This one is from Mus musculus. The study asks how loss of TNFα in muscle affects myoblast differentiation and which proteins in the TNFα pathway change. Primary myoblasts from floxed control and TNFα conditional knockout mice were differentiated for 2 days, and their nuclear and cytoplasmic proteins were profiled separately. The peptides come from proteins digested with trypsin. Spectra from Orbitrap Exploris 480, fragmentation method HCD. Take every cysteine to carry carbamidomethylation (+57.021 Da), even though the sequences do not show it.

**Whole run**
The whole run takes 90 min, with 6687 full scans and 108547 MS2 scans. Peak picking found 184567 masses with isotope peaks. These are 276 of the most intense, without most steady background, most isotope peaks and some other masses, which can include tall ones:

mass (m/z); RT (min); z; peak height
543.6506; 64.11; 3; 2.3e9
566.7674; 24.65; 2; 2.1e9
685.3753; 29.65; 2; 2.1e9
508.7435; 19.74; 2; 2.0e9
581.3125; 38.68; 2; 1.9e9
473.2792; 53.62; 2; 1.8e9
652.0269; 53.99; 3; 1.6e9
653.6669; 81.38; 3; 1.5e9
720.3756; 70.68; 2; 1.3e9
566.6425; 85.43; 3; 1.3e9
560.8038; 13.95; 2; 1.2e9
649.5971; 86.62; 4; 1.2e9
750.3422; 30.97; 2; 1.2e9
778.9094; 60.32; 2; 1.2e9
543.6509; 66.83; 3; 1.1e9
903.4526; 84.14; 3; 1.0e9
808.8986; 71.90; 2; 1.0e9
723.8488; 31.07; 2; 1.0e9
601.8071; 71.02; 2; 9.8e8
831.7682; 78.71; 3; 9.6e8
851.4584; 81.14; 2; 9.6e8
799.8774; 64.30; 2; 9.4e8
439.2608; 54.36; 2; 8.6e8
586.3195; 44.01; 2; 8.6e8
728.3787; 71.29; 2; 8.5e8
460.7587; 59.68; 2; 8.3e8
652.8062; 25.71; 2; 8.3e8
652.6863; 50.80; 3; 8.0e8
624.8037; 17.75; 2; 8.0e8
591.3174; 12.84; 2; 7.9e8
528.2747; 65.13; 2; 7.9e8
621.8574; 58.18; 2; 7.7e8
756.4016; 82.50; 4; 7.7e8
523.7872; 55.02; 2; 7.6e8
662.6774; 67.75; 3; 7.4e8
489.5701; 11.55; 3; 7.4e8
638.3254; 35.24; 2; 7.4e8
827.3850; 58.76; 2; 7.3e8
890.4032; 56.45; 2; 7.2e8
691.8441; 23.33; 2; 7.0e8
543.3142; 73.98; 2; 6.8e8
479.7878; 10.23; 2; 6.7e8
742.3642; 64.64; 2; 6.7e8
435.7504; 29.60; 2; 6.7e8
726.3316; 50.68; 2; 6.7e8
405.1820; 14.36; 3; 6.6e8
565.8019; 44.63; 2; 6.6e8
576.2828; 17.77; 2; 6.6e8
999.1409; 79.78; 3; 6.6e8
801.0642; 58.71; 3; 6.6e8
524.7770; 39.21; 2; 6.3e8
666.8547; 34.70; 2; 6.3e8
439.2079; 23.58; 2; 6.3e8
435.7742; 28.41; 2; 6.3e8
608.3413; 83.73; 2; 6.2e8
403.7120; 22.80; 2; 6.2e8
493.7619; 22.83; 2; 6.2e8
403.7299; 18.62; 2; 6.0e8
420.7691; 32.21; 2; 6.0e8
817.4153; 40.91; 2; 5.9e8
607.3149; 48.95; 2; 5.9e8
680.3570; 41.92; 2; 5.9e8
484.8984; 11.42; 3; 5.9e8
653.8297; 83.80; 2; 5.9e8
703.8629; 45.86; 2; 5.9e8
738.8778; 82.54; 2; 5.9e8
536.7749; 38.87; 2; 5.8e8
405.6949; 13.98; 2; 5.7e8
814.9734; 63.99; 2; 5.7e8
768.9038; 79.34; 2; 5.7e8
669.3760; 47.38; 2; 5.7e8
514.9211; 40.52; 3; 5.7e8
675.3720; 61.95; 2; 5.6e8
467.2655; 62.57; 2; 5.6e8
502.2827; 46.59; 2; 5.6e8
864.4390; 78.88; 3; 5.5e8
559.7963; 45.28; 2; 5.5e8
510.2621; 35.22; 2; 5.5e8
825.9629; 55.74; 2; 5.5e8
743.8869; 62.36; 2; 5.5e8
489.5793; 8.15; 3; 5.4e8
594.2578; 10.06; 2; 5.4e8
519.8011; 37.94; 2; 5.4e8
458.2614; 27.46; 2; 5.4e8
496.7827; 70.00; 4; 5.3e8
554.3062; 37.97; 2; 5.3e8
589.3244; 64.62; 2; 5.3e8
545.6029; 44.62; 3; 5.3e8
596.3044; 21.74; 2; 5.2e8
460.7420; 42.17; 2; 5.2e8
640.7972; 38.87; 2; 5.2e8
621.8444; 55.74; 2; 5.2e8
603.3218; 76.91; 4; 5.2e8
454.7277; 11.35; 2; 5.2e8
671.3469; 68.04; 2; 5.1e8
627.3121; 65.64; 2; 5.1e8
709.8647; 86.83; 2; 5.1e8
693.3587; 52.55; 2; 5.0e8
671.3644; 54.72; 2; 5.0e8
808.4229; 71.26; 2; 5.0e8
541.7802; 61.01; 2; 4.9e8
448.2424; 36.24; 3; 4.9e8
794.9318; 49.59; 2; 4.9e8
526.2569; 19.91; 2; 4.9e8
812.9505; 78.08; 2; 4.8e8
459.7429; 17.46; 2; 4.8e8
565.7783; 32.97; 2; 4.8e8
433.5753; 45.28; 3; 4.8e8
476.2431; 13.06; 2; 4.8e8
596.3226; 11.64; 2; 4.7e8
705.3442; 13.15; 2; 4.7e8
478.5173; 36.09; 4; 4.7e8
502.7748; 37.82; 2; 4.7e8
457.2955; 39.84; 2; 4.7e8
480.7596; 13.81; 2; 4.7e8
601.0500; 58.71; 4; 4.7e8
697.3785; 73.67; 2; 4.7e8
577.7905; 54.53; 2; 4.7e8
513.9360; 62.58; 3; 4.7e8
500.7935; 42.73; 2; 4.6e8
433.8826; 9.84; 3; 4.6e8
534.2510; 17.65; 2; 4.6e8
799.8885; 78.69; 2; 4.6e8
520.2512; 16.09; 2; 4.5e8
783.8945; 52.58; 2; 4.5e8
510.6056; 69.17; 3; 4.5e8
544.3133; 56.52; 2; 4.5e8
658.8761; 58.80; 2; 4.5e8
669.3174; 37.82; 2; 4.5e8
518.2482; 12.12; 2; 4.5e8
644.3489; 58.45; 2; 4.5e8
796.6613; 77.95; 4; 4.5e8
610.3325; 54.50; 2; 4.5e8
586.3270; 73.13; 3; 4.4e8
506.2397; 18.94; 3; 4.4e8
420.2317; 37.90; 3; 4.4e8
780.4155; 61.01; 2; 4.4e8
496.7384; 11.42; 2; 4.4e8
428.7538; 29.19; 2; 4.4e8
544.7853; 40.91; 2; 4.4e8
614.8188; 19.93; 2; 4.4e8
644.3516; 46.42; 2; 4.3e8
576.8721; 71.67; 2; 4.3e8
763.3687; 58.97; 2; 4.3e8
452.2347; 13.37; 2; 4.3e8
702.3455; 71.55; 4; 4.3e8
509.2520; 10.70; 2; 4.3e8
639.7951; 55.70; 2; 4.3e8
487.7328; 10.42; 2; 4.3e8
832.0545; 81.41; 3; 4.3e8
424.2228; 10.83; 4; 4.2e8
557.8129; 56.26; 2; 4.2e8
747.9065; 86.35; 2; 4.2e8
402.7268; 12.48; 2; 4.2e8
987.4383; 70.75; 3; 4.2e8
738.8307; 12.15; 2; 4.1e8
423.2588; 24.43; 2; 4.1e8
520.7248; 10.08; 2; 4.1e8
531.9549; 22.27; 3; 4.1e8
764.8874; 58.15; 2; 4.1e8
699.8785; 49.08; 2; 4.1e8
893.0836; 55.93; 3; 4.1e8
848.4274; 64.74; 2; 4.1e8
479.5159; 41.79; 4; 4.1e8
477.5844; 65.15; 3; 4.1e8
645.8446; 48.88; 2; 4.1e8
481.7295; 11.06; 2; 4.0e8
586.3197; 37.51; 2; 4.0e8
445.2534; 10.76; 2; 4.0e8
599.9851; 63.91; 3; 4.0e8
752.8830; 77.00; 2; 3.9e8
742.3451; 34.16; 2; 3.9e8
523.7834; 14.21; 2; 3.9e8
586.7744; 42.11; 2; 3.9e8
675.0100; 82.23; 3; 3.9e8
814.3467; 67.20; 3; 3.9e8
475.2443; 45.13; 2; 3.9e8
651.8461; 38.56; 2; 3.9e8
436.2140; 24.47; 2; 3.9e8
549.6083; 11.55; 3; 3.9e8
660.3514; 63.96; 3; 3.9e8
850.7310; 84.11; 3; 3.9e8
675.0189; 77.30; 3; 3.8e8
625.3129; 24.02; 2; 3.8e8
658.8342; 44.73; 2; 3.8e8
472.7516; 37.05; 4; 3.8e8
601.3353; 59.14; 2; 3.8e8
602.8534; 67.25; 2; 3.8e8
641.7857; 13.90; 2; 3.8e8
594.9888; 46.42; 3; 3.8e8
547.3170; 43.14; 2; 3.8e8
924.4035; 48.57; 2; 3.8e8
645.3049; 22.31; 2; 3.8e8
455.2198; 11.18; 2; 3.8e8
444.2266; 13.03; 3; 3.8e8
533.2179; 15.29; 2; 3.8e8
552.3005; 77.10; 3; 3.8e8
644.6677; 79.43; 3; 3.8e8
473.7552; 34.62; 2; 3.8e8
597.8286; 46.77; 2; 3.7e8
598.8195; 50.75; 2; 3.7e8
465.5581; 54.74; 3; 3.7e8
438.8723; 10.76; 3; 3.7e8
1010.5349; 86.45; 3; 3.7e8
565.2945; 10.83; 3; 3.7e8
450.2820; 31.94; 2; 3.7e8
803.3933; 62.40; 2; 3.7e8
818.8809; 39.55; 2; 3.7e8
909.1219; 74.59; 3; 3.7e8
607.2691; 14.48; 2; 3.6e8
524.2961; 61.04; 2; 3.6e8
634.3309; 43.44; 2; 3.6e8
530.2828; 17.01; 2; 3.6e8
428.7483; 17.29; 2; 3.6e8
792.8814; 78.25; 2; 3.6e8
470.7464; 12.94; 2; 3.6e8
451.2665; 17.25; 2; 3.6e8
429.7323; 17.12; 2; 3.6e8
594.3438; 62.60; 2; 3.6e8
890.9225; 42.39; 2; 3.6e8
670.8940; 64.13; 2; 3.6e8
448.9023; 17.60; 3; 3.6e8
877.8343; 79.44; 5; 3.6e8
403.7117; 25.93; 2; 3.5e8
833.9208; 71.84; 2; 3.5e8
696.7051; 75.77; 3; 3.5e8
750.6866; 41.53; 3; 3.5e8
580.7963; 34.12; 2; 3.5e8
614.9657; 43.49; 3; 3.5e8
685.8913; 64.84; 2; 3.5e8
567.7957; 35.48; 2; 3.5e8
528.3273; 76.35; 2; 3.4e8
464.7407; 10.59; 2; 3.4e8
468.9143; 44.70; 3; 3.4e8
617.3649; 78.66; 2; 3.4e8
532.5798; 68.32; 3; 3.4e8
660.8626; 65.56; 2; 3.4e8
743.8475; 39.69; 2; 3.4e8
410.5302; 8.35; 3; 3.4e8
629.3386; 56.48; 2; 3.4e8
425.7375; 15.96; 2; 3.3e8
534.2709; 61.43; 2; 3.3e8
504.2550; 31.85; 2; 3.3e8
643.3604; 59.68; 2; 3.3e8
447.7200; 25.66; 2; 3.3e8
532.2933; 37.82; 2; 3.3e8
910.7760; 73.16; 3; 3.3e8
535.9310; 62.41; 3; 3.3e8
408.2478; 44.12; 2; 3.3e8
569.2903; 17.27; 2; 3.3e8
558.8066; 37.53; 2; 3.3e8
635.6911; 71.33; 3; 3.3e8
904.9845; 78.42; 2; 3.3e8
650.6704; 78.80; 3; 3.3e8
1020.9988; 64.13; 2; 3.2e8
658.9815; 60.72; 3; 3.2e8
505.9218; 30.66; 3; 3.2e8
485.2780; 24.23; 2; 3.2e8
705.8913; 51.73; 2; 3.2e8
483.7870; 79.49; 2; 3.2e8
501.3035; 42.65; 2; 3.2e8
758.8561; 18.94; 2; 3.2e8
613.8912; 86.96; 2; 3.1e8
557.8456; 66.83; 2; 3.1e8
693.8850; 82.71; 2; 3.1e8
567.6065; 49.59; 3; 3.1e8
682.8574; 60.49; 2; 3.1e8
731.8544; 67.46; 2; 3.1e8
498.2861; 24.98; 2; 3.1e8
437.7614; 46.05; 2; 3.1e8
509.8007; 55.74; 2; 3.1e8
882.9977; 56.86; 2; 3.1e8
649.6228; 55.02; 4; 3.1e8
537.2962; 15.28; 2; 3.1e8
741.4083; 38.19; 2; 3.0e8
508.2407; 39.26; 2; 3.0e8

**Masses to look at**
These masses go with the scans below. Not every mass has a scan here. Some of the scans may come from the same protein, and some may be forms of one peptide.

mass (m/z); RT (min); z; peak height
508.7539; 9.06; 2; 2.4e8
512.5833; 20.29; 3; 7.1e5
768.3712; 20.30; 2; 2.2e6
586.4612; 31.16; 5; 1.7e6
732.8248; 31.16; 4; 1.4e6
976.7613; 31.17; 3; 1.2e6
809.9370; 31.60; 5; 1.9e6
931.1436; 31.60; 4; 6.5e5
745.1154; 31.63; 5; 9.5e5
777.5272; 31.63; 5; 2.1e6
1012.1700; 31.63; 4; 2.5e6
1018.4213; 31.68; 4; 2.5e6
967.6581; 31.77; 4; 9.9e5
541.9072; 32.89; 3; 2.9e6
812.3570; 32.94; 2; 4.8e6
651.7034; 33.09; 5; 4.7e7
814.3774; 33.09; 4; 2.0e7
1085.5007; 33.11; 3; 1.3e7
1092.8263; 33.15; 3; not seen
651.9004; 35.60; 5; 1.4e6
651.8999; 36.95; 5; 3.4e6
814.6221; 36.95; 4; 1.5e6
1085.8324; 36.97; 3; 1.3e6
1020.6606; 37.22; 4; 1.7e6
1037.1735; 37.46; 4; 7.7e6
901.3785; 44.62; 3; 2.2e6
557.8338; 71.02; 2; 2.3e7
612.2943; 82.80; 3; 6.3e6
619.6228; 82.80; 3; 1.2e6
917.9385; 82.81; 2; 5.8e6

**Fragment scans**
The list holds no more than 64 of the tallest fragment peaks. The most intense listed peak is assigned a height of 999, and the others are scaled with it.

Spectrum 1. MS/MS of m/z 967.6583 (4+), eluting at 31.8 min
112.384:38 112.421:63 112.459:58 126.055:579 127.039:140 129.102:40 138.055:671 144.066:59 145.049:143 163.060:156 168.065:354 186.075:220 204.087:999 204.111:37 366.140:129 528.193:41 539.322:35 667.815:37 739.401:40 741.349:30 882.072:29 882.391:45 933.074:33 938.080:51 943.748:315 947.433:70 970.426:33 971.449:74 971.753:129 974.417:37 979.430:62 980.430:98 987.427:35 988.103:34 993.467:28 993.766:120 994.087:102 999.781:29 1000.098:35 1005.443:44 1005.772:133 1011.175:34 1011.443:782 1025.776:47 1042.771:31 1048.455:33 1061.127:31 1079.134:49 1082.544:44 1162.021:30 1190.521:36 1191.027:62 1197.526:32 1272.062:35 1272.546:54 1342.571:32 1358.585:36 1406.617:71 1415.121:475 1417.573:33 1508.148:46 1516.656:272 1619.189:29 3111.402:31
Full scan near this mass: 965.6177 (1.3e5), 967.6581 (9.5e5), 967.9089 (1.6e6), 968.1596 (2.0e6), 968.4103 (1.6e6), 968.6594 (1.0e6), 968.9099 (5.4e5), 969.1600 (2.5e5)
Putative IDs:
1) NATYGHYEPGEEFHDVEDAETYKK plus an N-glycan near 1038 Da; its composition is open | high, 90%
Annotation: 129.102: y1-18, 138.055: HexNAc fragment, 144.066: HexNAc fragment, 168.065: HexNAc-2H2O, 186.075: HexNAc-H2O, 204.087: HexNAc, 366.140: HexHexNAc, 528.193: Hex2HexNAc, 539.322: y4, 667.815: y11^2, 739.401: y6, 741.349: y12^2, 943.748: Y0^3, 947.433: y16^2, 1011.443: Y1^3, 1079.134: Y2^3, 1082.544: y9, 1162.021: y19^2, 1190.521: y20^2, 1191.027: y20^2 isotope, 1272.062: y21^2, 1415.121: Y0^2, 1516.656: Y1^2

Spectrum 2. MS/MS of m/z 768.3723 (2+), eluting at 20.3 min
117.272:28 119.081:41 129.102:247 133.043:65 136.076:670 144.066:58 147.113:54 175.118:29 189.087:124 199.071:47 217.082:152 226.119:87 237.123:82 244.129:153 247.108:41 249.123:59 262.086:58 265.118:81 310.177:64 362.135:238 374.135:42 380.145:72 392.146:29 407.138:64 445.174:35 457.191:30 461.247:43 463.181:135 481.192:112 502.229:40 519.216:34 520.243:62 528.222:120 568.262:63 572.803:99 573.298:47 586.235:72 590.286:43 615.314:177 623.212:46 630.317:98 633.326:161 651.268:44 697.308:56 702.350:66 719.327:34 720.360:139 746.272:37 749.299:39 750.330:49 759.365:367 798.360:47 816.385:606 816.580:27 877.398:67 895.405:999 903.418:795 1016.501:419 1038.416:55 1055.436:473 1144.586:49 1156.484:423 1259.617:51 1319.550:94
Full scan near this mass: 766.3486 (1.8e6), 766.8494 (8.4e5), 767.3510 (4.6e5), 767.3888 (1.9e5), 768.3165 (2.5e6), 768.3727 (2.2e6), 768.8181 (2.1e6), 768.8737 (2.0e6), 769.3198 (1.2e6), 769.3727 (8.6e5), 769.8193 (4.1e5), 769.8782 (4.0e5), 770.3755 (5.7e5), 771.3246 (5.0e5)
Putative IDs:
1) EFDKLSPEESQAR | very high, 99%
Annotation: 175.118: y1, 249.123: a2, 374.135: b3-18, 392.146: b3, 461.247: y4, 502.229: b4-18, 520.243: b4, 572.803: y10^2, 590.286: y5, 615.314: b5-18, 630.317: y11^2, 633.326: b5, 702.350: b6-18, 719.327: y6, 720.360: b6, 759.365: precursor-18^2, 816.385: y7, 903.418: y8, 1016.501: y9, 1144.586: y10, 1259.617: y11
Likely co-fragmented peptide: DTYTCPTEEEYK, 2+, precursor 768.32. Ions: 147.113: y1, 217.082: b2, 310.177: y2, 380.145: b3, 481.192: b4, 568.262: y4, 697.308: y5, 895.405: y7, 1055.436: y8, 1156.484: y9, 1319.550: y10

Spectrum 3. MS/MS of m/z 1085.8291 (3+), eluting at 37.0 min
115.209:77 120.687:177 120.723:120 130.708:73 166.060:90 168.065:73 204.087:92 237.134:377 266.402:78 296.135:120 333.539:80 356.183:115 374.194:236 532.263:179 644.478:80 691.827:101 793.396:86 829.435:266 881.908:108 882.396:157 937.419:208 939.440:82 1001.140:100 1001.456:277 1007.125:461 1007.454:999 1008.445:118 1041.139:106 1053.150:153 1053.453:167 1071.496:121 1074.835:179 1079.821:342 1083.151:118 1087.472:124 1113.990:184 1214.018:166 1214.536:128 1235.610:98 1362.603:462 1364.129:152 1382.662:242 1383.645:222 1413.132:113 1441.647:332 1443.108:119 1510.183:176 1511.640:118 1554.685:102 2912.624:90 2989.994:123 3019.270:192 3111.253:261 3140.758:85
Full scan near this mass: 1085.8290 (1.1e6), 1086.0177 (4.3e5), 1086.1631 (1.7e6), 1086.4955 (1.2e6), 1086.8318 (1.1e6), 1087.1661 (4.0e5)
Putative IDs:
1) VHHGTPLSEAPHDDAHGN[+0.9840]FQYDHEAFLGR | high, 90%
Annotation: 237.134: b2, 296.135: internal HGT, 356.183: b3-18, 374.194: b3, 532.263: b5, 691.827: y11^2, 829.435: b8, 881.908: y15^2, 937.419: b18^2, 1007.125: y27^3, 1007.454: y27^3 isotope, 1079.821: precursor-18^3, 1113.990: y19^2, 1214.018: b22^2, 1362.603: y24^2, 1382.662: y11, 1413.132: y25^2, 1441.647: y26^2, 1510.183: y27^2, 1554.685: y13

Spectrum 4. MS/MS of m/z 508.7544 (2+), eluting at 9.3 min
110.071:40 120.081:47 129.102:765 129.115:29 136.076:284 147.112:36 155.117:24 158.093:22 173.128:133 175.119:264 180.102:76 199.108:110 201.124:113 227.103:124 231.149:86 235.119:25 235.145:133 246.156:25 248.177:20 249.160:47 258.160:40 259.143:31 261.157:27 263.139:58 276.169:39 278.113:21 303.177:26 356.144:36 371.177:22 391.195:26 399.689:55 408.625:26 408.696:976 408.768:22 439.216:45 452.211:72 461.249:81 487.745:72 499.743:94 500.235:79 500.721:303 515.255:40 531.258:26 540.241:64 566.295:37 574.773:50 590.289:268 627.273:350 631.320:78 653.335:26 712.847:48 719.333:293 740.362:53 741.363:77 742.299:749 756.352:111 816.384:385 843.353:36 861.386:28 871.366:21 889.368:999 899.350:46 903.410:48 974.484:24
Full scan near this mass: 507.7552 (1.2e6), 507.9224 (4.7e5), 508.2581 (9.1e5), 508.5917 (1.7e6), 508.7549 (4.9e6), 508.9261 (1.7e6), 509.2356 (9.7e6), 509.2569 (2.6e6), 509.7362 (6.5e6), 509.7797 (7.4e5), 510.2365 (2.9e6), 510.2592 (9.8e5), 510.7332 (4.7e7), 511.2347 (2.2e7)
Relative to scan 2, the neutral mass is about 519.24 Da lighter. Shared peaks include scan 2's y1, y4, y5, y6, y7 and y8. Shifted by that mass: that scan's b6 to 201.124 (b2 here).
Putative IDs:
1) LSPEESQAR | very high, 99%
Annotation: 129.115: R immonium, 158.093: y1-17, 173.128: a2, 175.119: y1, 201.124: b2, 246.156: y2, 356.144: internal PEE, 399.689: y7-18^2, 408.696: y7^2, 452.211: y8^2, 461.249: y4, 499.743: precursor-18^2, 590.289: y5, 719.333: y6, 816.384: y7, 903.410: y8
Likely co-fragmented peptide: KFDSSYDR, 2+, precursor 509.24. Ions: 276.169: b2, 391.195: b3, 540.241: y4, 627.273: y5, 742.299: y6, 843.353: b7, 889.368: y7

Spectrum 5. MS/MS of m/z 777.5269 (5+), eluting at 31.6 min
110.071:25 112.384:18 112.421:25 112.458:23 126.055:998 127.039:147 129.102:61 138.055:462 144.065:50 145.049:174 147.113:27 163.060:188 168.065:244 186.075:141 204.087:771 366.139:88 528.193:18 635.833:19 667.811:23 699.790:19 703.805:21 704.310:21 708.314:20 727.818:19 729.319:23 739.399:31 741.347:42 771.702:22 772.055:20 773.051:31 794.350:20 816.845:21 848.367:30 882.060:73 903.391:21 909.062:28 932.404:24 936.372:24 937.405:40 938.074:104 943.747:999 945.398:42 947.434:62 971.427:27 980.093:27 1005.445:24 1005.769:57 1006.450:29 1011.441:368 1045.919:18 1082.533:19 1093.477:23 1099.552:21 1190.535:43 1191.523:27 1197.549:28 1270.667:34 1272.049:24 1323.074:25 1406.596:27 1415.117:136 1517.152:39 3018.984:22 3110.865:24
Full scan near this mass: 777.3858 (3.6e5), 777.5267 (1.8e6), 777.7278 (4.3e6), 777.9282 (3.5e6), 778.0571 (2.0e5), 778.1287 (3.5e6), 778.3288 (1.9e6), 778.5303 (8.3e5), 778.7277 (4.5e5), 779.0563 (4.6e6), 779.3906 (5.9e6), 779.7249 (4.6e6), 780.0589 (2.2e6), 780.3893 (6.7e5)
Putative IDs:
1) N[+1054.3700]ATYGHYEPGEEFHDVEDAETYKK | high, 90%
Annotation: 110.071: H immonium, 129.102: y1-18, 138.055: HexNAc fragment, 144.065: HexNAc fragment, 147.113: y1, 168.065: HexNAc-2H2O, 186.075: HexNAc-H2O, 204.087: HexNAc, 366.139: HexHexNAc, 528.193: Hex2HexNAc, 667.811: y11^2, 729.319: y18^3, 739.399: y6, 741.347: y12^2, 816.845: b14^2, 848.367: y21^3, 882.060: y22^3, 936.372: b8, 943.747: Y0^3, 947.434: y16^2, 1011.441: Y1^3, 1045.919: b18^2, 1082.533: y9, 1093.477: y18^2, 1190.535: y20^2, 1197.549: y10, 1272.049: y21^2, 1415.117: Y0^2

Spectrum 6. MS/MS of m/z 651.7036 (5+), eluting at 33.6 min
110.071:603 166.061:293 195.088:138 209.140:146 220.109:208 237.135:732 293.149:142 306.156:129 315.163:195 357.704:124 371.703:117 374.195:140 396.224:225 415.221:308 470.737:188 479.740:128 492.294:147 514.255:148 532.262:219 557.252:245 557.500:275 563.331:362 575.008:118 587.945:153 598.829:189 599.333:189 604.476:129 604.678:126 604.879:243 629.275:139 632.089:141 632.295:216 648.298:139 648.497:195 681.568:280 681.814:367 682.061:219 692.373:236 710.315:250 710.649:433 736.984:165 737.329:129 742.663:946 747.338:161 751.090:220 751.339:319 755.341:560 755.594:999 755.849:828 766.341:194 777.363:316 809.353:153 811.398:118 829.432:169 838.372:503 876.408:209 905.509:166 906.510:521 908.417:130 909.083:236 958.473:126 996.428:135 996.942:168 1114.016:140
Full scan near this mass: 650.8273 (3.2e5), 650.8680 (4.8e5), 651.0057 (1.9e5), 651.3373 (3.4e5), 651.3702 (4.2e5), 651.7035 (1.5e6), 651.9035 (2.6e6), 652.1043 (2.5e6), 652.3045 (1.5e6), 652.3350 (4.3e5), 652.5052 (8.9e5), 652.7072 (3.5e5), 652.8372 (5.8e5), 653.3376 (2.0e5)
Relative to scan 3, the neutral mass is about 0.98 Da lighter. The peaks in common include that scan's b2, b3, b5 and b8.
Putative IDs:
1) VHHGTPLSEAPHDDAHGNFQYDHEAFLGR | very high, 99%
Annotation: 110.071: H immonium, 195.088: internal HG, 209.140: a2, 237.135: b2, 306.156: b6-18^2, 315.163: b6^2, 371.703: b7^2, 374.195: b3, 415.221: b8^2, 470.737: b9-18^2, 479.740: b9^2, 492.294: y4, 514.255: b5-18, 532.262: b5, 563.331: y5, 587.945: y15^3, 604.476: y27^5, 604.678: y27^5 isotope, 604.879: y27^5 2nd isotope, 648.298: precursor-17^5, 648.497: precursor-17^5 isotope, 692.373: y6, 710.315: y18^3, 710.649: y18^3 isotope, 742.663: y19^3, 747.338: b14^2, 766.341: y20^3, 777.363: y13^2, 809.353: b22^3, 829.432: b8, 838.372: y22^3, 908.417: y24^3, 958.473: b9, 996.428: y17^2

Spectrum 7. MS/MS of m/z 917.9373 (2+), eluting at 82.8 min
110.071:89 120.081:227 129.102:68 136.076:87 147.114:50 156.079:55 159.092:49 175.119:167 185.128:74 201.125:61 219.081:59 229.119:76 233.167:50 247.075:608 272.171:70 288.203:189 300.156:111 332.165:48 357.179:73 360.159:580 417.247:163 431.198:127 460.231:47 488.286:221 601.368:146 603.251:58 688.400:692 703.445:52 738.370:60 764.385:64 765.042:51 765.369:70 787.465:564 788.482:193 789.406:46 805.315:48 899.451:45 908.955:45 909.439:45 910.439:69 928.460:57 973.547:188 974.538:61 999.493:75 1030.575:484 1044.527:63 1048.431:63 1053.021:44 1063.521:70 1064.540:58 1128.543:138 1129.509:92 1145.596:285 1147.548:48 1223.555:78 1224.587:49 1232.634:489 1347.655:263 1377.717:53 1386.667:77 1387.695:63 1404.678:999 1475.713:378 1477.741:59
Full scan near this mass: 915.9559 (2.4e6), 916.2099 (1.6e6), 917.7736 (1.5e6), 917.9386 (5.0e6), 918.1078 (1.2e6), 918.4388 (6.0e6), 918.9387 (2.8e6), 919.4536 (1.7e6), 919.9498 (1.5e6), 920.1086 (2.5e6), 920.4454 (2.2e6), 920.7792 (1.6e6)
Putative IDs:
1) MDLAGDSDGWVSLAELR | very high, 99%
Annotation: 159.092: W immonium, 175.119: y1, 185.128: internal LA, 201.125: internal SL, 219.081: a2, 229.119: internal DL, 247.075: b2, 288.203: y2, 300.156: internal DLA, 332.165: a3, 357.179: internal DLAG, 360.159: b3, 417.247: y3, 431.198: b4, 488.286: y4, 601.368: y5, 603.251: b6, 688.400: y6, 738.370: y14^2, 787.465: y7, 973.547: y8, 1030.575: y9, 1145.596: y10, 1232.634: y11, 1347.655: y12, 1386.667: y13-18, 1404.678: y13, 1475.713: y14

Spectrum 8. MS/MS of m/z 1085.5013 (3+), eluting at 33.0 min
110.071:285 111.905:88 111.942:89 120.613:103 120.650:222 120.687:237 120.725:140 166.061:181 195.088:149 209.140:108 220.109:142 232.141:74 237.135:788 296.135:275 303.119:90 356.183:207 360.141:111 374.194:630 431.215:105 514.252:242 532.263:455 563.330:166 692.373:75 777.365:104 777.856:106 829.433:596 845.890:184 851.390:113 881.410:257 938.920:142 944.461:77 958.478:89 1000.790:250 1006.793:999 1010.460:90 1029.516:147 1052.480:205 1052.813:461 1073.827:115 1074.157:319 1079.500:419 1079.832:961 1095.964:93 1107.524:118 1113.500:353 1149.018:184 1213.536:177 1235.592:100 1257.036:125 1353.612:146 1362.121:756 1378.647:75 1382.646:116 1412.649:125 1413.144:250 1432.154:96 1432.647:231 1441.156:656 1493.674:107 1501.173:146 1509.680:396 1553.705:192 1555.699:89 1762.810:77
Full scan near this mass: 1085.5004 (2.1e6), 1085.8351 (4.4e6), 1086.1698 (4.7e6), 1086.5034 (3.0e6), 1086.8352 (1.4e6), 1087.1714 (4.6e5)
Same neutral mass as scan 6, in a different charge state. Shared peaks include that scan's b2, b3, b5, b8, b9, y5, y6 and y13^2.
Putative IDs:
1) VHHGTPLSEAPHDDAHGNFQYDHEAFLGR | very high, 99%
Annotation: 110.071: H immonium, 195.088: internal HG, 209.140: a2, 232.141: y2, 237.135: b2, 296.135: internal HGT, 356.183: b3-18, 374.194: b3, 431.215: b4, 514.252: b5-18, 532.263: b5, 563.330: y5, 692.373: y6, 777.365: y13^2, 829.433: b8, 845.890: y14^2, 851.390: b16^2, 881.410: y15^2, 938.920: y16^2, 944.461: y8, 958.478: b9, 1006.793: y27^3, 1010.460: b19^2, 1029.516: b10, 1052.480: y28^3, 1052.813: y28^3 isotope, 1079.500: precursor-18^3, 1079.832: precursor-17^3, 1107.524: y9, 1113.500: y19^2, 1149.018: y20^2, 1213.536: b22^2, 1235.592: y10, 1257.036: y22^2, 1353.612: y24-17^2, 1362.121: y24^2, 1378.647: b13, 1382.646: y11, 1412.649: y25^2, 1413.144: y25^2 isotope, 1432.154: y26-18^2, 1432.647: y26-17^2, 1441.156: y26^2, 1493.674: b14, 1501.173: y27-17^2, 1509.680: y27^2, 1553.705: y13

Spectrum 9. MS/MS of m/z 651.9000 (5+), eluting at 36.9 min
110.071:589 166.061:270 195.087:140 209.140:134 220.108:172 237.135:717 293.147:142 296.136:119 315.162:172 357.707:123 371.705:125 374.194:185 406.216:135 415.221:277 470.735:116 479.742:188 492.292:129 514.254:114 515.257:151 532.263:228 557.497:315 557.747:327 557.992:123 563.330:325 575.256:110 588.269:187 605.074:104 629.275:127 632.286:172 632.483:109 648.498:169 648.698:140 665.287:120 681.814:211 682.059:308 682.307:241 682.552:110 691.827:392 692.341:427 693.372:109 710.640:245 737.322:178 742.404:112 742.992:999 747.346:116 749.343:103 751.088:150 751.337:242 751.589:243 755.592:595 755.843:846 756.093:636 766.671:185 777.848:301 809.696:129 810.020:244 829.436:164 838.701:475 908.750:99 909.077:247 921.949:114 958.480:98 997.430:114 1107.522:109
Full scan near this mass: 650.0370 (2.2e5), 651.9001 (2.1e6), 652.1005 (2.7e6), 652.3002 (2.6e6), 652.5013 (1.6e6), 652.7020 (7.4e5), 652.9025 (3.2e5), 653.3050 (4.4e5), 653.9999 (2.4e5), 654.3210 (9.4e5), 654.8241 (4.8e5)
Same neutral mass as scan 3, in a different charge state and at about the same time. Recurring here: scan 3's b2, b3, b5, b8 and y11^2.
Putative IDs:
1) VHHGTPLSEAPHDDAHGN[+0.9840]FQYDHEAFLGR | very high, 98%
Annotation: 110.071: H immonium, 195.087: internal HG, 209.140: a2, 237.135: b2, 296.136: internal HGT, 315.162: b6^2, 371.705: b7^2, 374.194: b3, 406.216: b8-18^2, 415.221: b8^2, 470.735: b9-18^2, 479.742: b9^2, 492.292: y4, 514.254: b5-18, 515.257: b10^2, 532.263: b5, 563.330: y5, 588.269: y15^3, 648.498: precursor-17^5, 648.698: precursor-17^5 isotope, 691.827: y11^2, 710.640: y18^3, 742.404: b7, 742.992: y19^3, 747.346: b14^2, 749.343: y12^2, 766.671: y20^3, 777.848: y13^2, 809.696: b22^3, 829.436: b8, 838.701: y22^3, 908.750: y24^3, 909.077: y24^3 isotope, 958.480: b9, 1107.522: y9

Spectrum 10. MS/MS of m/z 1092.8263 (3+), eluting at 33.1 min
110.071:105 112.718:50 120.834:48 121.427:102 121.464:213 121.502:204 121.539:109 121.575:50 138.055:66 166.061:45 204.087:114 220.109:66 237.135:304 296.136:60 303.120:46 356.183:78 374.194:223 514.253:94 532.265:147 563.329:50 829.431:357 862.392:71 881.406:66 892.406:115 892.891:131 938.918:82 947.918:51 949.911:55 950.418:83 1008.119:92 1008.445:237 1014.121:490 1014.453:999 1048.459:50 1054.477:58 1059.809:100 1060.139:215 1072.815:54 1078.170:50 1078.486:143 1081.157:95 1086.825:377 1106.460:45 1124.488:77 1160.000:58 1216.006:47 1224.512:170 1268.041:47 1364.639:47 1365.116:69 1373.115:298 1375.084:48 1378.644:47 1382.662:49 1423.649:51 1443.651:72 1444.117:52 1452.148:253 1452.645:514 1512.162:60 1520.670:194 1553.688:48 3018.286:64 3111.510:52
Compared with scan 8, the neutral mass is about 21.97 Da heavier. Recurring here: scan 8's b3, b5, b8, b13, y5, y11, y13 and y15^2. Shifted by that mass, divided by the ion's charge: scan 8's b16^2 to 862.392, b22^2 to 1224.512, y16^2 to 949.911, y19^2 to 1124.488, y20^2 to 1160.000.
Putative IDs:
1) VHHGTPLSEAPHDDAHGNFQYDHEAFLGR plus a sodium ion in place of a proton (+21.982 Da), site not determined | high, 90%
Annotation: 110.071: H immonium, 237.135: b2, 296.136: internal HGT, 356.183: b3-18, 374.194: b3, 514.253: b5-18, 532.265: b5, 563.329: y5, 829.431: b8, 862.392: b16^2, 881.406: y15^2, 938.918: b18-18^2, 947.918: b18^2, 949.911: y16^2, 950.418: y16^2 isotope, 1014.121: y27^3, 1014.453: y27^3 isotope, 1059.809: y28^3, 1060.139: y28^3 isotope, 1086.825: precursor-18^3, 1124.488: y19^2, 1160.000: y20^2, 1216.006: b22-17^2, 1224.512: b22^2, 1268.041: y22^2, 1364.639: y11-18, 1373.115: y24^2, 1378.644: b13, 1382.662: y11, 1423.649: y25^2, 1443.651: y26-17^2, 1452.148: y26^2, 1452.645: y26^2 isotope, 1512.162: y27-17^2, 1520.670: y27^2, 1553.688: y13

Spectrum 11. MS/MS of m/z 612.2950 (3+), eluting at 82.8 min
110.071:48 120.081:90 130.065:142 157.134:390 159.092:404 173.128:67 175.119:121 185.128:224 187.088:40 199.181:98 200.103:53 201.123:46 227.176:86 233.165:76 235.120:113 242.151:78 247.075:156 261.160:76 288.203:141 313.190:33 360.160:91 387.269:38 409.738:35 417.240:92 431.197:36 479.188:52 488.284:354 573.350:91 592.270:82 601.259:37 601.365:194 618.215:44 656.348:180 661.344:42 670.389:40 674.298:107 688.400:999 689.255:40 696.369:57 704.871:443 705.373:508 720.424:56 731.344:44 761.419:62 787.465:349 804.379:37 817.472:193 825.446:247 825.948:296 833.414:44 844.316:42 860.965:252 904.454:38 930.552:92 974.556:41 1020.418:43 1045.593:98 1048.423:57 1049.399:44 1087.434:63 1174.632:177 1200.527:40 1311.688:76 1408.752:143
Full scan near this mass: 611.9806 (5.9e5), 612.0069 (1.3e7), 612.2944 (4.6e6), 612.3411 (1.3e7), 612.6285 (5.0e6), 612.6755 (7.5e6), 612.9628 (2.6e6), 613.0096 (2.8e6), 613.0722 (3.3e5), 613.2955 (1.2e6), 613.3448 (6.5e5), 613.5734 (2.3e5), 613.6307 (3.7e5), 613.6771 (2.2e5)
The same neutral mass as scan 7, in a different charge state and at about the same time. The peaks in common include that scan's b4, y1, y2, y3, y4, y5, y6 and y7.
Putative IDs:
1) MDLAGDSDGWVSLAELR | very high, 99%
Annotation: 159.092: W immonium, 175.119: y1, 247.075: b2, 288.203: y2, 360.160: b3, 417.240: y3, 431.197: b4, 488.284: y4, 601.365: y5, 670.389: y6-18, 688.400: y6, 787.465: y7, 844.316: b9-18, 1048.423: b10
Likely co-fragmented peptide: LAGALPHEDLPFWLVR, 3+, precursor 612.01. Ions: 185.128: b2, 242.151: b3, 313.190: b4, 387.269: y3, 573.350: y4, 720.424: y5, 817.472: y6, 904.454: b9, 930.552: y7, 1174.632: y9, 1311.688: y10

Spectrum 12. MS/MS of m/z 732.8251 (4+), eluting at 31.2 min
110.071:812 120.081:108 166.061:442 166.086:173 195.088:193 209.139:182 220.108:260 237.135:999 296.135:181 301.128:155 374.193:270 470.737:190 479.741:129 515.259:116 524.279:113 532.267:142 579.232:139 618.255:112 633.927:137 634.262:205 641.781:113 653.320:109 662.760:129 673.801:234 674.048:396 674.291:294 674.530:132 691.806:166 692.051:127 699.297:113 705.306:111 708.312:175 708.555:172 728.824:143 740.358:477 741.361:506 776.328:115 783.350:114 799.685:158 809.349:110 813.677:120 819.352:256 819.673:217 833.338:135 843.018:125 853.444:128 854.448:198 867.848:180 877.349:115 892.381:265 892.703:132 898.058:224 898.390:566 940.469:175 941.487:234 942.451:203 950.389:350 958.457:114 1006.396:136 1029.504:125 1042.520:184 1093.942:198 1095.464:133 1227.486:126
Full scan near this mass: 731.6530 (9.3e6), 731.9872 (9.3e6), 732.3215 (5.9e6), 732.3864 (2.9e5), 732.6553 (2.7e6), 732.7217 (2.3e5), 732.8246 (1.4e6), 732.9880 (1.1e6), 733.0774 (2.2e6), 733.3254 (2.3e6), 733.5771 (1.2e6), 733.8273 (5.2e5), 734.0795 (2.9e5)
Relative to scan 6, the neutral mass is about 326.21 Da lighter. Shared peaks include scan 6's b2, b3, b5, b9^2 and b22^3. Moved by the same mass, divided by the ion's charge: that scan's y4 to 166.086 (y1 here), y17^2 to 833.338 (y14^2 here), y19^3 to 633.927 (y16^3 here), y24^3 to 799.685 (y21^3 here).
Putative IDs:
1) VHHGTPLSEAPHDDAHGNFQYDHEAF | high, 90%
Annotation: 110.071: H immonium, 120.081: F immonium, 166.086: y1, 209.139: a2, 237.135: b2, 296.135: internal HGT, 374.193: b3, 470.737: b9-18^2, 479.741: b9^2, 515.259: b10^2, 532.267: b5, 618.255: y5, 633.927: y16^3, 634.262: y16^3 isotope, 799.685: y21^3, 809.349: b22^3, 833.338: y14^2, 898.058: b24^3, 898.390: b24^3 isotope, 940.469: b9-18, 950.389: y16^2, 1029.504: b10, 1093.942: y19^2

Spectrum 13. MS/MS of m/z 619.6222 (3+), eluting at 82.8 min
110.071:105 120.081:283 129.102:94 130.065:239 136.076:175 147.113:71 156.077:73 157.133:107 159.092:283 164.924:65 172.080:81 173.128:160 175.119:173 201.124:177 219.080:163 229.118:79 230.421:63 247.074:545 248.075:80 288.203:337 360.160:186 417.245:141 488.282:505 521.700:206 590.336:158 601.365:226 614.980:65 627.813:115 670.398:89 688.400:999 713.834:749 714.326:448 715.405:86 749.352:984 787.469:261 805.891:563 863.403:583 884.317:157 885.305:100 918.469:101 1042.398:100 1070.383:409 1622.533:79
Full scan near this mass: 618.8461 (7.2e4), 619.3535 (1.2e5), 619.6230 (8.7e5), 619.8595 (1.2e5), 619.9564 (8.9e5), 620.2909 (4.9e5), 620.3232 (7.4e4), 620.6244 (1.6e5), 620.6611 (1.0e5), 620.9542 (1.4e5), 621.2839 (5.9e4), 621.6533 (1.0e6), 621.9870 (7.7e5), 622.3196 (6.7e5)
Relative to scan 11, the neutral mass is about 21.98 Da heavier. Recurring here: that scan's b3, y1, y2, y3, y4, y5, y6 and y7. Shifted by that mass: scan 11's b10 to 1070.383.
Putative IDs:
1) MDLAGDSDGWVSLAELR, carrying a sodium ion in place of a proton (+21.982 Da) at an undetermined site | high, 90%
Annotation: 159.092: W immonium, 173.128: internal SL-28, 175.119: y1, 201.124: internal SL, 219.080: a2, 229.118: internal DL, 247.074: b2, 288.203: y2, 360.160: b3, 417.245: y3, 488.282: y4, 601.365: y5, 627.813: y11^2, 670.398: y6-18, 688.400: y6, 713.834: y13^2, 749.352: y14^2, 787.469: y7, 805.891: y15^2, 863.403: y16^2, 884.317: b9, 1042.398: a10, 1070.383: b10

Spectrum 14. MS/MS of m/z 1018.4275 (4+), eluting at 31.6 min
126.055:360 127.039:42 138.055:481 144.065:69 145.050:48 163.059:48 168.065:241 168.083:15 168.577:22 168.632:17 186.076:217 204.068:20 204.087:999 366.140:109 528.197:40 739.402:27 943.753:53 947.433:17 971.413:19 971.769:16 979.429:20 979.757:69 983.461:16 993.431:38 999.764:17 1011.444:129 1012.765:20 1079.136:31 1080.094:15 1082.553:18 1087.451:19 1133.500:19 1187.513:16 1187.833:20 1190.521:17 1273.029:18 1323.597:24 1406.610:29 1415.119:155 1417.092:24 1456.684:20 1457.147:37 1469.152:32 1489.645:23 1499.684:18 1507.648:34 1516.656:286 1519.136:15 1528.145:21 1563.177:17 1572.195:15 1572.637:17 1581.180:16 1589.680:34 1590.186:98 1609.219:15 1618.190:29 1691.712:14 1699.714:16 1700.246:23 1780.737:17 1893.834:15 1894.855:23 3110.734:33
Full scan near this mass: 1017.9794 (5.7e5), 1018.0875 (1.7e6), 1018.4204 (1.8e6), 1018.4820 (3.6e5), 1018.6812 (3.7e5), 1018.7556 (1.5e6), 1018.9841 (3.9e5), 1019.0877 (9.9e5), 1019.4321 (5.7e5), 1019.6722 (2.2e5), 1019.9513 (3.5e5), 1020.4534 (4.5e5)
Putative IDs:
1) N[+1241.4545]ATYGHYEPGEEFHDVEDAETYKK | high, 90%
Annotation: 138.055: HexNAc fragment, 144.065: HexNAc fragment, 168.065: HexNAc-2H2O, 186.076: HexNAc-H2O, 204.087: HexNAc, 366.140: HexHexNAc, 528.197: Hex2HexNAc, 739.402: y6, 943.753: Y0^3, 947.433: y16^2, 983.461: y8, 1011.444: Y1^3, 1079.136: Y2^3, 1082.553: y9, 1190.521: y20^2, 1415.119: Y0^2, 1516.656: Y1^2, 1589.680: Y1+Fuc^2, 1590.186: Y1+Fuc^2 isotope, 1618.190: Y2^2, 1893.834: y16

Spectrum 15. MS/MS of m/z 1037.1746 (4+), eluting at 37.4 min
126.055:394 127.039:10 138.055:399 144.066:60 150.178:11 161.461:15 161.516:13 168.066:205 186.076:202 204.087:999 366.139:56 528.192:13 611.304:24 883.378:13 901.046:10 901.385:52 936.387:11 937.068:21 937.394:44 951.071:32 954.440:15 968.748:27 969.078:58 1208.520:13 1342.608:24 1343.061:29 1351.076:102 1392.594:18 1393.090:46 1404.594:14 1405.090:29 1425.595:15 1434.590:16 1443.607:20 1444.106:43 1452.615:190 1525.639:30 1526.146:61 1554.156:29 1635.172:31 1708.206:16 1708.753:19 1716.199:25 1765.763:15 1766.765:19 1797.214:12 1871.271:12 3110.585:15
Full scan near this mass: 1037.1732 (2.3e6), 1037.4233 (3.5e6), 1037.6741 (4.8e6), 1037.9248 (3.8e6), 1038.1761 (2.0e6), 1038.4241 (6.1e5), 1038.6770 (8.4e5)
Putative IDs: unassigned

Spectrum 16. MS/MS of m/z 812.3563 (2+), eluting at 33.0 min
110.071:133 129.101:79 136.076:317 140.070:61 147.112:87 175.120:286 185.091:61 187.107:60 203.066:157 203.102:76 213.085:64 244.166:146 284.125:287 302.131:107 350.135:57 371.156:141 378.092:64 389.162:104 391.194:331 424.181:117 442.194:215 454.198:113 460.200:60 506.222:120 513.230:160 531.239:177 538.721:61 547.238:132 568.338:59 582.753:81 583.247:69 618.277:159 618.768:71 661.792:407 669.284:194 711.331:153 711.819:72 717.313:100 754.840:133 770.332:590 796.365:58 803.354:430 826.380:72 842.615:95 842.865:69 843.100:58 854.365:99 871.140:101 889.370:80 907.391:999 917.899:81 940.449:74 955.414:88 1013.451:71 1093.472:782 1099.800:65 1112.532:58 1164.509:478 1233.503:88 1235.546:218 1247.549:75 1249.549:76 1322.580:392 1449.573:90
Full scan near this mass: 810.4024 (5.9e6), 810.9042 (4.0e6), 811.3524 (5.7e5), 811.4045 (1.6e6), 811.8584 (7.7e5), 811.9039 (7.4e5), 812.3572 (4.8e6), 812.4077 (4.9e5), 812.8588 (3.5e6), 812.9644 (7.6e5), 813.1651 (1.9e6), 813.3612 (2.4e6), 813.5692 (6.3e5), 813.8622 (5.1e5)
Putative IDs:
1) DSVSAAWHTYDTDR | very high, 99%
Annotation: 110.071: H immonium, 136.076: Y immonium, 175.120: y1, 187.107: internal SV, 203.066: b2, 284.125: b3-18, 302.131: b3, 371.156: b4-18, 389.162: b4, 391.194: y3, 442.194: b5-18, 454.198: y7^2, 460.200: b5, 506.222: y4, 513.230: b6-18, 531.239: b6, 538.721: y8-17^2, 547.238: y8^2, 582.753: y9^2, 618.277: y10^2, 661.792: y11^2, 669.284: y5, 711.331: y12^2, 717.313: b7, 754.840: y13^2, 770.332: y6, 803.354: precursor-18^2, 826.380: a8, 854.365: b8, 889.370: y7-18, 907.391: y7, 955.414: b9, 1093.472: y8, 1164.509: y9, 1233.503: b11, 1235.546: y10, 1322.580: y11, 1449.573: b13

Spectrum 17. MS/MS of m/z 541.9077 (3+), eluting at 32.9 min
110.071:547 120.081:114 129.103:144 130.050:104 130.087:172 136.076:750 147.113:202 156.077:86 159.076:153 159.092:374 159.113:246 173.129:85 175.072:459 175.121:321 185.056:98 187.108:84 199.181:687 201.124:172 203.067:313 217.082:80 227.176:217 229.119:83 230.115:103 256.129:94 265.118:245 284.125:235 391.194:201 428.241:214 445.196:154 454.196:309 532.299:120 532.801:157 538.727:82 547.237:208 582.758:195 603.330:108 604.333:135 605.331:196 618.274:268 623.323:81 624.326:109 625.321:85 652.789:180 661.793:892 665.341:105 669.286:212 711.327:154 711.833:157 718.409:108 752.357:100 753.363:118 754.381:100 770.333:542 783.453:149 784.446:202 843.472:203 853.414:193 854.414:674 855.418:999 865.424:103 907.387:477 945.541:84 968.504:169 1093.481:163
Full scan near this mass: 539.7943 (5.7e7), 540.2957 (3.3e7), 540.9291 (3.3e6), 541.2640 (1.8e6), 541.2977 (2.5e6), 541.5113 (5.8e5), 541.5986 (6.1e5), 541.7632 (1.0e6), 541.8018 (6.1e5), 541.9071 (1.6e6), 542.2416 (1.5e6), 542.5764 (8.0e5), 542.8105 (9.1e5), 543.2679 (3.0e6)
The same neutral mass as scan 16, at another charge and at about the same time. Recurring here: that scan's y7, y7^2, y8, y8^2, y9^2, y10^2, y11^2 and y12^2.
Putative IDs:
1) DSVSAAWHTYDTDR | very high, 99%
Annotation: 110.071: H immonium, 136.076: Y immonium, 159.076: internal SA, 159.092: W immonium, 159.113: internal SV-28, 175.072: a2, 175.121: y1, 185.056: b2-18, 187.108: internal SV, 203.067: b2, 217.082: internal DT, 230.115: internal SAA, 265.118: internal TY, 284.125: b3-18, 391.194: y3, 445.196: y7-18^2, 454.196: y7^2, 538.727: y8-17^2, 547.237: y8^2, 582.758: y9^2, 618.274: y10^2, 652.789: y11-18^2, 661.793: y11^2, 669.286: y5, 711.327: y12^2, 711.833: y12^2 isotope, 770.333: y6, 907.387: y7, 1093.481: y8

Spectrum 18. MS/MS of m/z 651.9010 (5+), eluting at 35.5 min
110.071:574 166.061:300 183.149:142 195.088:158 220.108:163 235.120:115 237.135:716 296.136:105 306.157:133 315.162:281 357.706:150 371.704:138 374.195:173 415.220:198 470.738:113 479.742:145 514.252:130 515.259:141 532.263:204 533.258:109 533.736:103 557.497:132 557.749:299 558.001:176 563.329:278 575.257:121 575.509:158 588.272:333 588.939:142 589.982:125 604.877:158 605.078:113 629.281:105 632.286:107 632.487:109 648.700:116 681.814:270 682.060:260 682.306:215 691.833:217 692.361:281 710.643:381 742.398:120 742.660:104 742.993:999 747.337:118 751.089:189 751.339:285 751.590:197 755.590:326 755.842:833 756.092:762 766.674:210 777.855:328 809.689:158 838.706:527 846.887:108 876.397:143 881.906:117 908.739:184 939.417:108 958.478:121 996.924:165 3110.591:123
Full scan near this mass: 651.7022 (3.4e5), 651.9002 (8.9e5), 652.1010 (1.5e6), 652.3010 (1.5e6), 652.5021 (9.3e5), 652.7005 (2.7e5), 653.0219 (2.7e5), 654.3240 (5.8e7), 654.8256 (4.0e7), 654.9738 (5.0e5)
The same neutral mass as scan 3, in a different charge state, but 2 min earlier. The peaks in common include scan 3's b2, b3, b5, y11^2 and y15^2.
Putative IDs:
1) VHHGTPLSEAPHDDAHGN[+0.9840]FQYDHEAFLGR | high, 95%
Annotation: 110.071: H immonium, 195.088: internal HG, 235.120: internal PH, 237.135: b2, 296.136: internal HGT, 306.157: b6-18^2, 315.162: b6^2, 371.704: b7^2, 374.195: b3, 415.220: b8^2, 470.738: b9-18^2, 479.742: b9^2, 514.252: b5-18, 515.259: b10^2, 532.263: b5, 563.329: y5, 588.272: y15^3, 691.833: y11^2, 710.643: y18^3, 742.398: b7, 742.993: y19^3, 747.337: b14^2, 766.674: y20^3, 777.855: y13^2, 809.689: b22^3, 838.706: y22^3, 876.397: y23^3, 881.906: y15^2, 908.739: y24^3, 939.417: y16^2, 958.478: b9, 996.924: y17^2

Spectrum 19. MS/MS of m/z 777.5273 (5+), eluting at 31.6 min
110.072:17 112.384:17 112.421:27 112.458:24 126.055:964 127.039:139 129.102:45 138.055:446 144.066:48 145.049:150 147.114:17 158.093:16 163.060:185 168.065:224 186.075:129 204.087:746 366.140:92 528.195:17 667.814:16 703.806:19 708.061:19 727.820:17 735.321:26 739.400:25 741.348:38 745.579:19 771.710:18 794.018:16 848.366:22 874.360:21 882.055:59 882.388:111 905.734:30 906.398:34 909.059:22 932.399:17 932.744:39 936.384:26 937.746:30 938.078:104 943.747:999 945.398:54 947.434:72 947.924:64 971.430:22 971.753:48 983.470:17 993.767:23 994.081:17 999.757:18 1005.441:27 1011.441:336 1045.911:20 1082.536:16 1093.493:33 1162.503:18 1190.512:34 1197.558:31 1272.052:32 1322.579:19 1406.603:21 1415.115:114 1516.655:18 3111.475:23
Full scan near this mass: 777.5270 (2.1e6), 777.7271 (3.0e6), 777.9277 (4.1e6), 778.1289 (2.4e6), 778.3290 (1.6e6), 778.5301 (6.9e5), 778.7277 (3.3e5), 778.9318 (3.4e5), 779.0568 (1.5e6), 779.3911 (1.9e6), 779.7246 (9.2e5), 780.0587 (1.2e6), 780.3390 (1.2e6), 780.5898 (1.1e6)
Putative IDs:
1) N[+1054.3700]ATYGHYEPGEEFHDVEDAETYKK | high, 90%
Annotation: 110.072: H immonium, 129.102: y1-18, 138.055: HexNAc fragment, 144.066: HexNAc fragment, 147.114: y1, 158.093: a2, 168.065: HexNAc-2H2O, 186.075: HexNAc-H2O, 204.087: HexNAc, 366.140: HexHexNAc, 528.195: Hex2HexNAc, 667.814: y11^2, 708.061: Y0^4, 739.400: y6, 741.348: y12^2, 794.018: y20^3, 848.366: y21^3, 874.360: b15^2, 882.055: y22^3, 882.388: y22^3 isotope, 905.734: y23^3, 936.384: b8, 943.747: Y0^3, 947.434: y16^2, 983.470: y8, 1011.441: Y1^3, 1045.911: b18^2, 1082.536: y9, 1093.493: y18^2, 1190.512: y20^2, 1197.558: y10, 1272.052: y21^2, 1322.579: y22^2, 1415.115: Y0^2, 1516.655: Y1^2

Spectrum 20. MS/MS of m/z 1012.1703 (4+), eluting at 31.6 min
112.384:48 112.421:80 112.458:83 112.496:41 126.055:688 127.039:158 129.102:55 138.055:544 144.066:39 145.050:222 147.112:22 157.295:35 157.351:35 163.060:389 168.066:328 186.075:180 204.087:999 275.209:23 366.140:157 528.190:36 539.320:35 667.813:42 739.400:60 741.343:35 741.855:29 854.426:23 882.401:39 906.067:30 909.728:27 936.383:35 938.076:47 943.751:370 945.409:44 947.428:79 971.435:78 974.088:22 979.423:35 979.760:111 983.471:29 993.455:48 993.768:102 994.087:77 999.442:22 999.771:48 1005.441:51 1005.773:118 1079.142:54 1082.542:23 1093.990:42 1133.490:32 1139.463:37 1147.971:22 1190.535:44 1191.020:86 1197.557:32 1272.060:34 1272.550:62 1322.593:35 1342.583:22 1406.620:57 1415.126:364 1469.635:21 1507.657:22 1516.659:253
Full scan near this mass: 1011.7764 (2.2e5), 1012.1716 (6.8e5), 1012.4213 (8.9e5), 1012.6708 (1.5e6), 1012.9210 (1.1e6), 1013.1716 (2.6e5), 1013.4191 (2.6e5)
Putative IDs:
1) N[+1216.4229]ATYGHYEPGEEFHDVEDAETYKK | high, 90%
Annotation: 129.102: y1-18, 138.055: HexNAc fragment, 144.066: HexNAc fragment, 147.112: y1, 168.066: HexNAc-2H2O, 186.075: HexNAc-H2O, 204.087: HexNAc, 275.209: y2, 366.140: HexHexNAc, 528.190: Hex2HexNAc, 539.320: y4, 667.813: y11^2, 739.400: y6, 741.343: y12^2, 854.426: y7, 936.383: b8, 943.751: Y0^3, 947.428: y16^2, 983.471: y8, 1079.142: Y2^3, 1082.542: y9, 1190.535: y20^2, 1197.557: y10, 1272.060: y21^2, 1322.593: y22^2, 1415.126: Y0^2, 1516.659: Y1^2

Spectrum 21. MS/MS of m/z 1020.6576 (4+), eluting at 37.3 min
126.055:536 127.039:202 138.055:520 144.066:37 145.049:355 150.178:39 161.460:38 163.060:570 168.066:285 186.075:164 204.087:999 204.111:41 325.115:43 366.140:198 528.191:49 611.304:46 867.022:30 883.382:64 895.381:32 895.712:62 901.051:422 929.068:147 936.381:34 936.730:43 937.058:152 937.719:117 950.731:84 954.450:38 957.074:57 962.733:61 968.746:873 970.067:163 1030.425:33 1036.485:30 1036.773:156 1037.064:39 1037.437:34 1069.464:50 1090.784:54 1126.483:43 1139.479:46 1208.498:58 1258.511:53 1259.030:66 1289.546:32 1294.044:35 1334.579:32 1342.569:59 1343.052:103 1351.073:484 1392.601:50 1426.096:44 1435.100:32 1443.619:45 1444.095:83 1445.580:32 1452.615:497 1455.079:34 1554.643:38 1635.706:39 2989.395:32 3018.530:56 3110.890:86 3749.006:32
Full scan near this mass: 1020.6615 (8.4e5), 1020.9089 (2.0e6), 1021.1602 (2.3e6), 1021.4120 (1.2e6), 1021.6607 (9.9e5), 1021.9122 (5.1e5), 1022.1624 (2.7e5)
Putative IDs:
1) N[+1378.4757]ATYGHYEPGEEFHDVEDAETYK | high, 90%
Annotation: 138.055: HexNAc fragment, 144.066: HexNAc fragment, 168.066: HexNAc-2H2O, 186.075: HexNAc-H2O, 204.087: HexNAc, 366.140: HexHexNAc, 528.191: Hex2HexNAc, 611.304: y5, 883.382: y15^2, 901.051: Y0^3, 936.381: b8, 954.450: y8, 968.746: Y1^3, 1069.464: y9, 1126.483: y19^2, 1258.511: y21^2, 1294.044: y22^2, 1351.073: Y0^2, 1452.615: Y1^2

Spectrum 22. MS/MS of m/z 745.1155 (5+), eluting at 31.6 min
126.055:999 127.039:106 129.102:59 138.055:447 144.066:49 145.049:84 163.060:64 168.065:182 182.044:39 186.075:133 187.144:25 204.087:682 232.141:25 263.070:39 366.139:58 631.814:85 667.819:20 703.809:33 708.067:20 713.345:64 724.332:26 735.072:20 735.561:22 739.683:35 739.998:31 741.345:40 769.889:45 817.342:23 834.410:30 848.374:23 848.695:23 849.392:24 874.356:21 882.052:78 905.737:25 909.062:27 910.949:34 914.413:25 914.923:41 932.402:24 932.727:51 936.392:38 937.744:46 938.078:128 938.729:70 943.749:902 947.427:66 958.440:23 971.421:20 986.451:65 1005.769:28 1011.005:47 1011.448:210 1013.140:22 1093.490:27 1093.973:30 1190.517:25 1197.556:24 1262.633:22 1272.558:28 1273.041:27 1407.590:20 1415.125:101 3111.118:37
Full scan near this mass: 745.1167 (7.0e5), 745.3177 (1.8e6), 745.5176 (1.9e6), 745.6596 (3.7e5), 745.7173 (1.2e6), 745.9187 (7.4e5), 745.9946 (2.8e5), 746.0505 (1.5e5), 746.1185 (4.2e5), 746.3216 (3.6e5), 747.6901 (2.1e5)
Putative IDs:
1) N[+892.3172]ATYGHYEPGEEFHDVEDAETYKK | high, 90%
Annotation: 129.102: y1-18, 138.055: HexNAc fragment, 144.066: HexNAc fragment, 168.065: HexNAc-2H2O, 186.075: HexNAc-H2O, 204.087: HexNAc, 366.139: HexHexNAc, 667.819: y11^2, 708.067: Y0^4, 741.345: y12^2, 848.374: y21^3, 874.356: b15^2, 882.052: y22^3, 905.737: y23^3, 936.392: b8, 943.749: Y0^3, 947.427: y16^2, 1011.448: Y1^3, 1093.490: y18^2, 1190.517: y20^2, 1197.556: y10, 1415.125: Y0^2

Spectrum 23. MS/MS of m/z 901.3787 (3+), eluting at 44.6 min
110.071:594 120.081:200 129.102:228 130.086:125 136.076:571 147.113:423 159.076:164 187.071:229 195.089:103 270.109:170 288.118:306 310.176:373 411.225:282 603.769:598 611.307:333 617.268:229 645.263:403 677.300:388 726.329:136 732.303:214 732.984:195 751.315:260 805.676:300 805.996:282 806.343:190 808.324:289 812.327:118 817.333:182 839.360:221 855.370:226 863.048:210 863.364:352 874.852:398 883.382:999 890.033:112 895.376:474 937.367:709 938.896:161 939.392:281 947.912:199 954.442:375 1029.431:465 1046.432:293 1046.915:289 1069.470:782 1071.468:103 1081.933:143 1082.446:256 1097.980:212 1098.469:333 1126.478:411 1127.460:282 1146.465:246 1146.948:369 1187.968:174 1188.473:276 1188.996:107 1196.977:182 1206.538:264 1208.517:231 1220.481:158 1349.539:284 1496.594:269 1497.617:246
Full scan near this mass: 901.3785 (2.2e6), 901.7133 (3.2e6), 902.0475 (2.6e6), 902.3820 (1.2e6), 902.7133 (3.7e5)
Putative IDs:
1) N[+0.9840]ATYGHYEPGEEFHDVEDAETYK | very high, 98%
Annotation: 110.071: H immonium, 120.081: F immonium, 129.102: y1-18, 130.086: y1-17, 136.076: Y immonium, 147.113: y1, 159.076: a2, 187.071: b2, 195.089: internal GH, 270.109: b3-18, 288.118: b3, 310.176: y2, 411.225: y3, 603.769: y10^2, 611.307: y5, 617.268: a6, 645.263: b6, 677.300: y11^2, 726.329: y6, 805.676: y20^3, 806.343: y13^2, 808.324: b7, 817.333: b14^2, 839.360: y21^3, 855.370: y7, 874.852: b15^2, 883.382: y15^2, 895.376: precursor-18^3, 937.367: b8, 938.896: y16-18^2, 939.392: y16-17^2, 947.912: y16^2, 954.442: y8, 1029.431: y17^2, 1046.432: b18^2, 1069.470: y9, 1081.933: b19^2, 1097.980: y18^2, 1126.478: y19^2, 1146.465: b20^2, 1187.968: b21-18^2, 1188.473: b21-17^2, 1196.977: b21^2, 1206.538: y10, 1220.481: b11, 1349.539: b12, 1496.594: b13

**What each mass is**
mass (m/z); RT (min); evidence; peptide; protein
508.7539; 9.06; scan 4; LSPEESQAR; Rcn3
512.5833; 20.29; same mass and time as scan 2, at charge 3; EFDKLSPEESQAR; Rcn3
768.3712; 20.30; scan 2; EFDKLSPEESQAR; Rcn3
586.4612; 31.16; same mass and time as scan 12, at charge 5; VHHGTPLSEAPHDDAHGNFQYDHEAF; Rcn3
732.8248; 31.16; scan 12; VHHGTPLSEAPHDDAHGNFQYDHEAF; Rcn3
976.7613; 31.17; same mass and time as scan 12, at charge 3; VHHGTPLSEAPHDDAHGNFQYDHEAF; Rcn3
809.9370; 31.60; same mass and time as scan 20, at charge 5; N[+1216.4229]ATYGHYEPGEEFHDVEDAETYKK; Rcn3
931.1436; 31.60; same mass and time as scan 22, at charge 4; N[+892.3172]ATYGHYEPGEEFHDVEDAETYKK; Rcn3
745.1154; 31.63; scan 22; N[+892.3172]ATYGHYEPGEEFHDVEDAETYKK; Rcn3
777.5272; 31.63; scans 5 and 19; N[+1054.3700]ATYGHYEPGEEFHDVEDAETYKK; Rcn3
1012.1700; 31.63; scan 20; N[+1216.4229]ATYGHYEPGEEFHDVEDAETYKK; Rcn3
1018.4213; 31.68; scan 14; N[+1241.4545]ATYGHYEPGEEFHDVEDAETYKK; Rcn3
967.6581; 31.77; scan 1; NATYGHYEPGEEFHDVEDAETYKK, glycosylated (about 1038 Da of glycan, composition uncertain); Rcn3
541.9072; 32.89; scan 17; DSVSAAWHTYDTDR; Rcn3
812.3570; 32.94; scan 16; DSVSAAWHTYDTDR; Rcn3
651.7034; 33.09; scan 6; VHHGTPLSEAPHDDAHGNFQYDHEAFLGR; Rcn3
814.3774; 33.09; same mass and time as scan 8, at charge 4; VHHGTPLSEAPHDDAHGNFQYDHEAFLGR; Rcn3
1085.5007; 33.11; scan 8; VHHGTPLSEAPHDDAHGNFQYDHEAFLGR; Rcn3
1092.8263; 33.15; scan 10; VHHGTPLSEAPHDDAHGNFQYDHEAFLGR and a sodium ion in place of a proton (+21.982 Da), position not fixed by the fragments; Rcn3
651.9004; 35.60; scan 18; VHHGTPLSEAPHDDAHGN[+0.9840]FQYDHEAFLGR; Rcn3
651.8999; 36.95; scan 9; VHHGTPLSEAPHDDAHGN[+0.9840]FQYDHEAFLGR; Rcn3
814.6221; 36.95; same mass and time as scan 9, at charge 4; VHHGTPLSEAPHDDAHGN[+0.9840]FQYDHEAFLGR; Rcn3
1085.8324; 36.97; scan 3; VHHGTPLSEAPHDDAHGN[+0.9840]FQYDHEAFLGR; Rcn3
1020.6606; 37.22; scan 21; N[+1378.4757]ATYGHYEPGEEFHDVEDAETYK; Rcn3
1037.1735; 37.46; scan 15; not assigned; -
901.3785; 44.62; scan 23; N[+0.9840]ATYGHYEPGEEFHDVEDAETYK; Rcn3
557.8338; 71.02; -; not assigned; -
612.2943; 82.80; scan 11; MDLAGDSDGWVSLAELR; Rcn3
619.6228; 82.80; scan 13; MDLAGDSDGWVSLAELR with a sodium ion in place of a proton (+21.982 Da) (unlocalised); Rcn3
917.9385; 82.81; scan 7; MDLAGDSDGWVSLAELR; Rcn3

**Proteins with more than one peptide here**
- Scans 1, 2, 3, 4, 5, 6, 7, 8, 9, 10, 11, 12, 13, 14, 16, 17, 18, 19, 20, 21, 22 and 23: 8 peptides of Reticulocalbin-3 (Rcn3, Q8BH97). These scans cover residues 34-62, 67-79, 87-103, 116-129 and 140-163 of its 328 residues.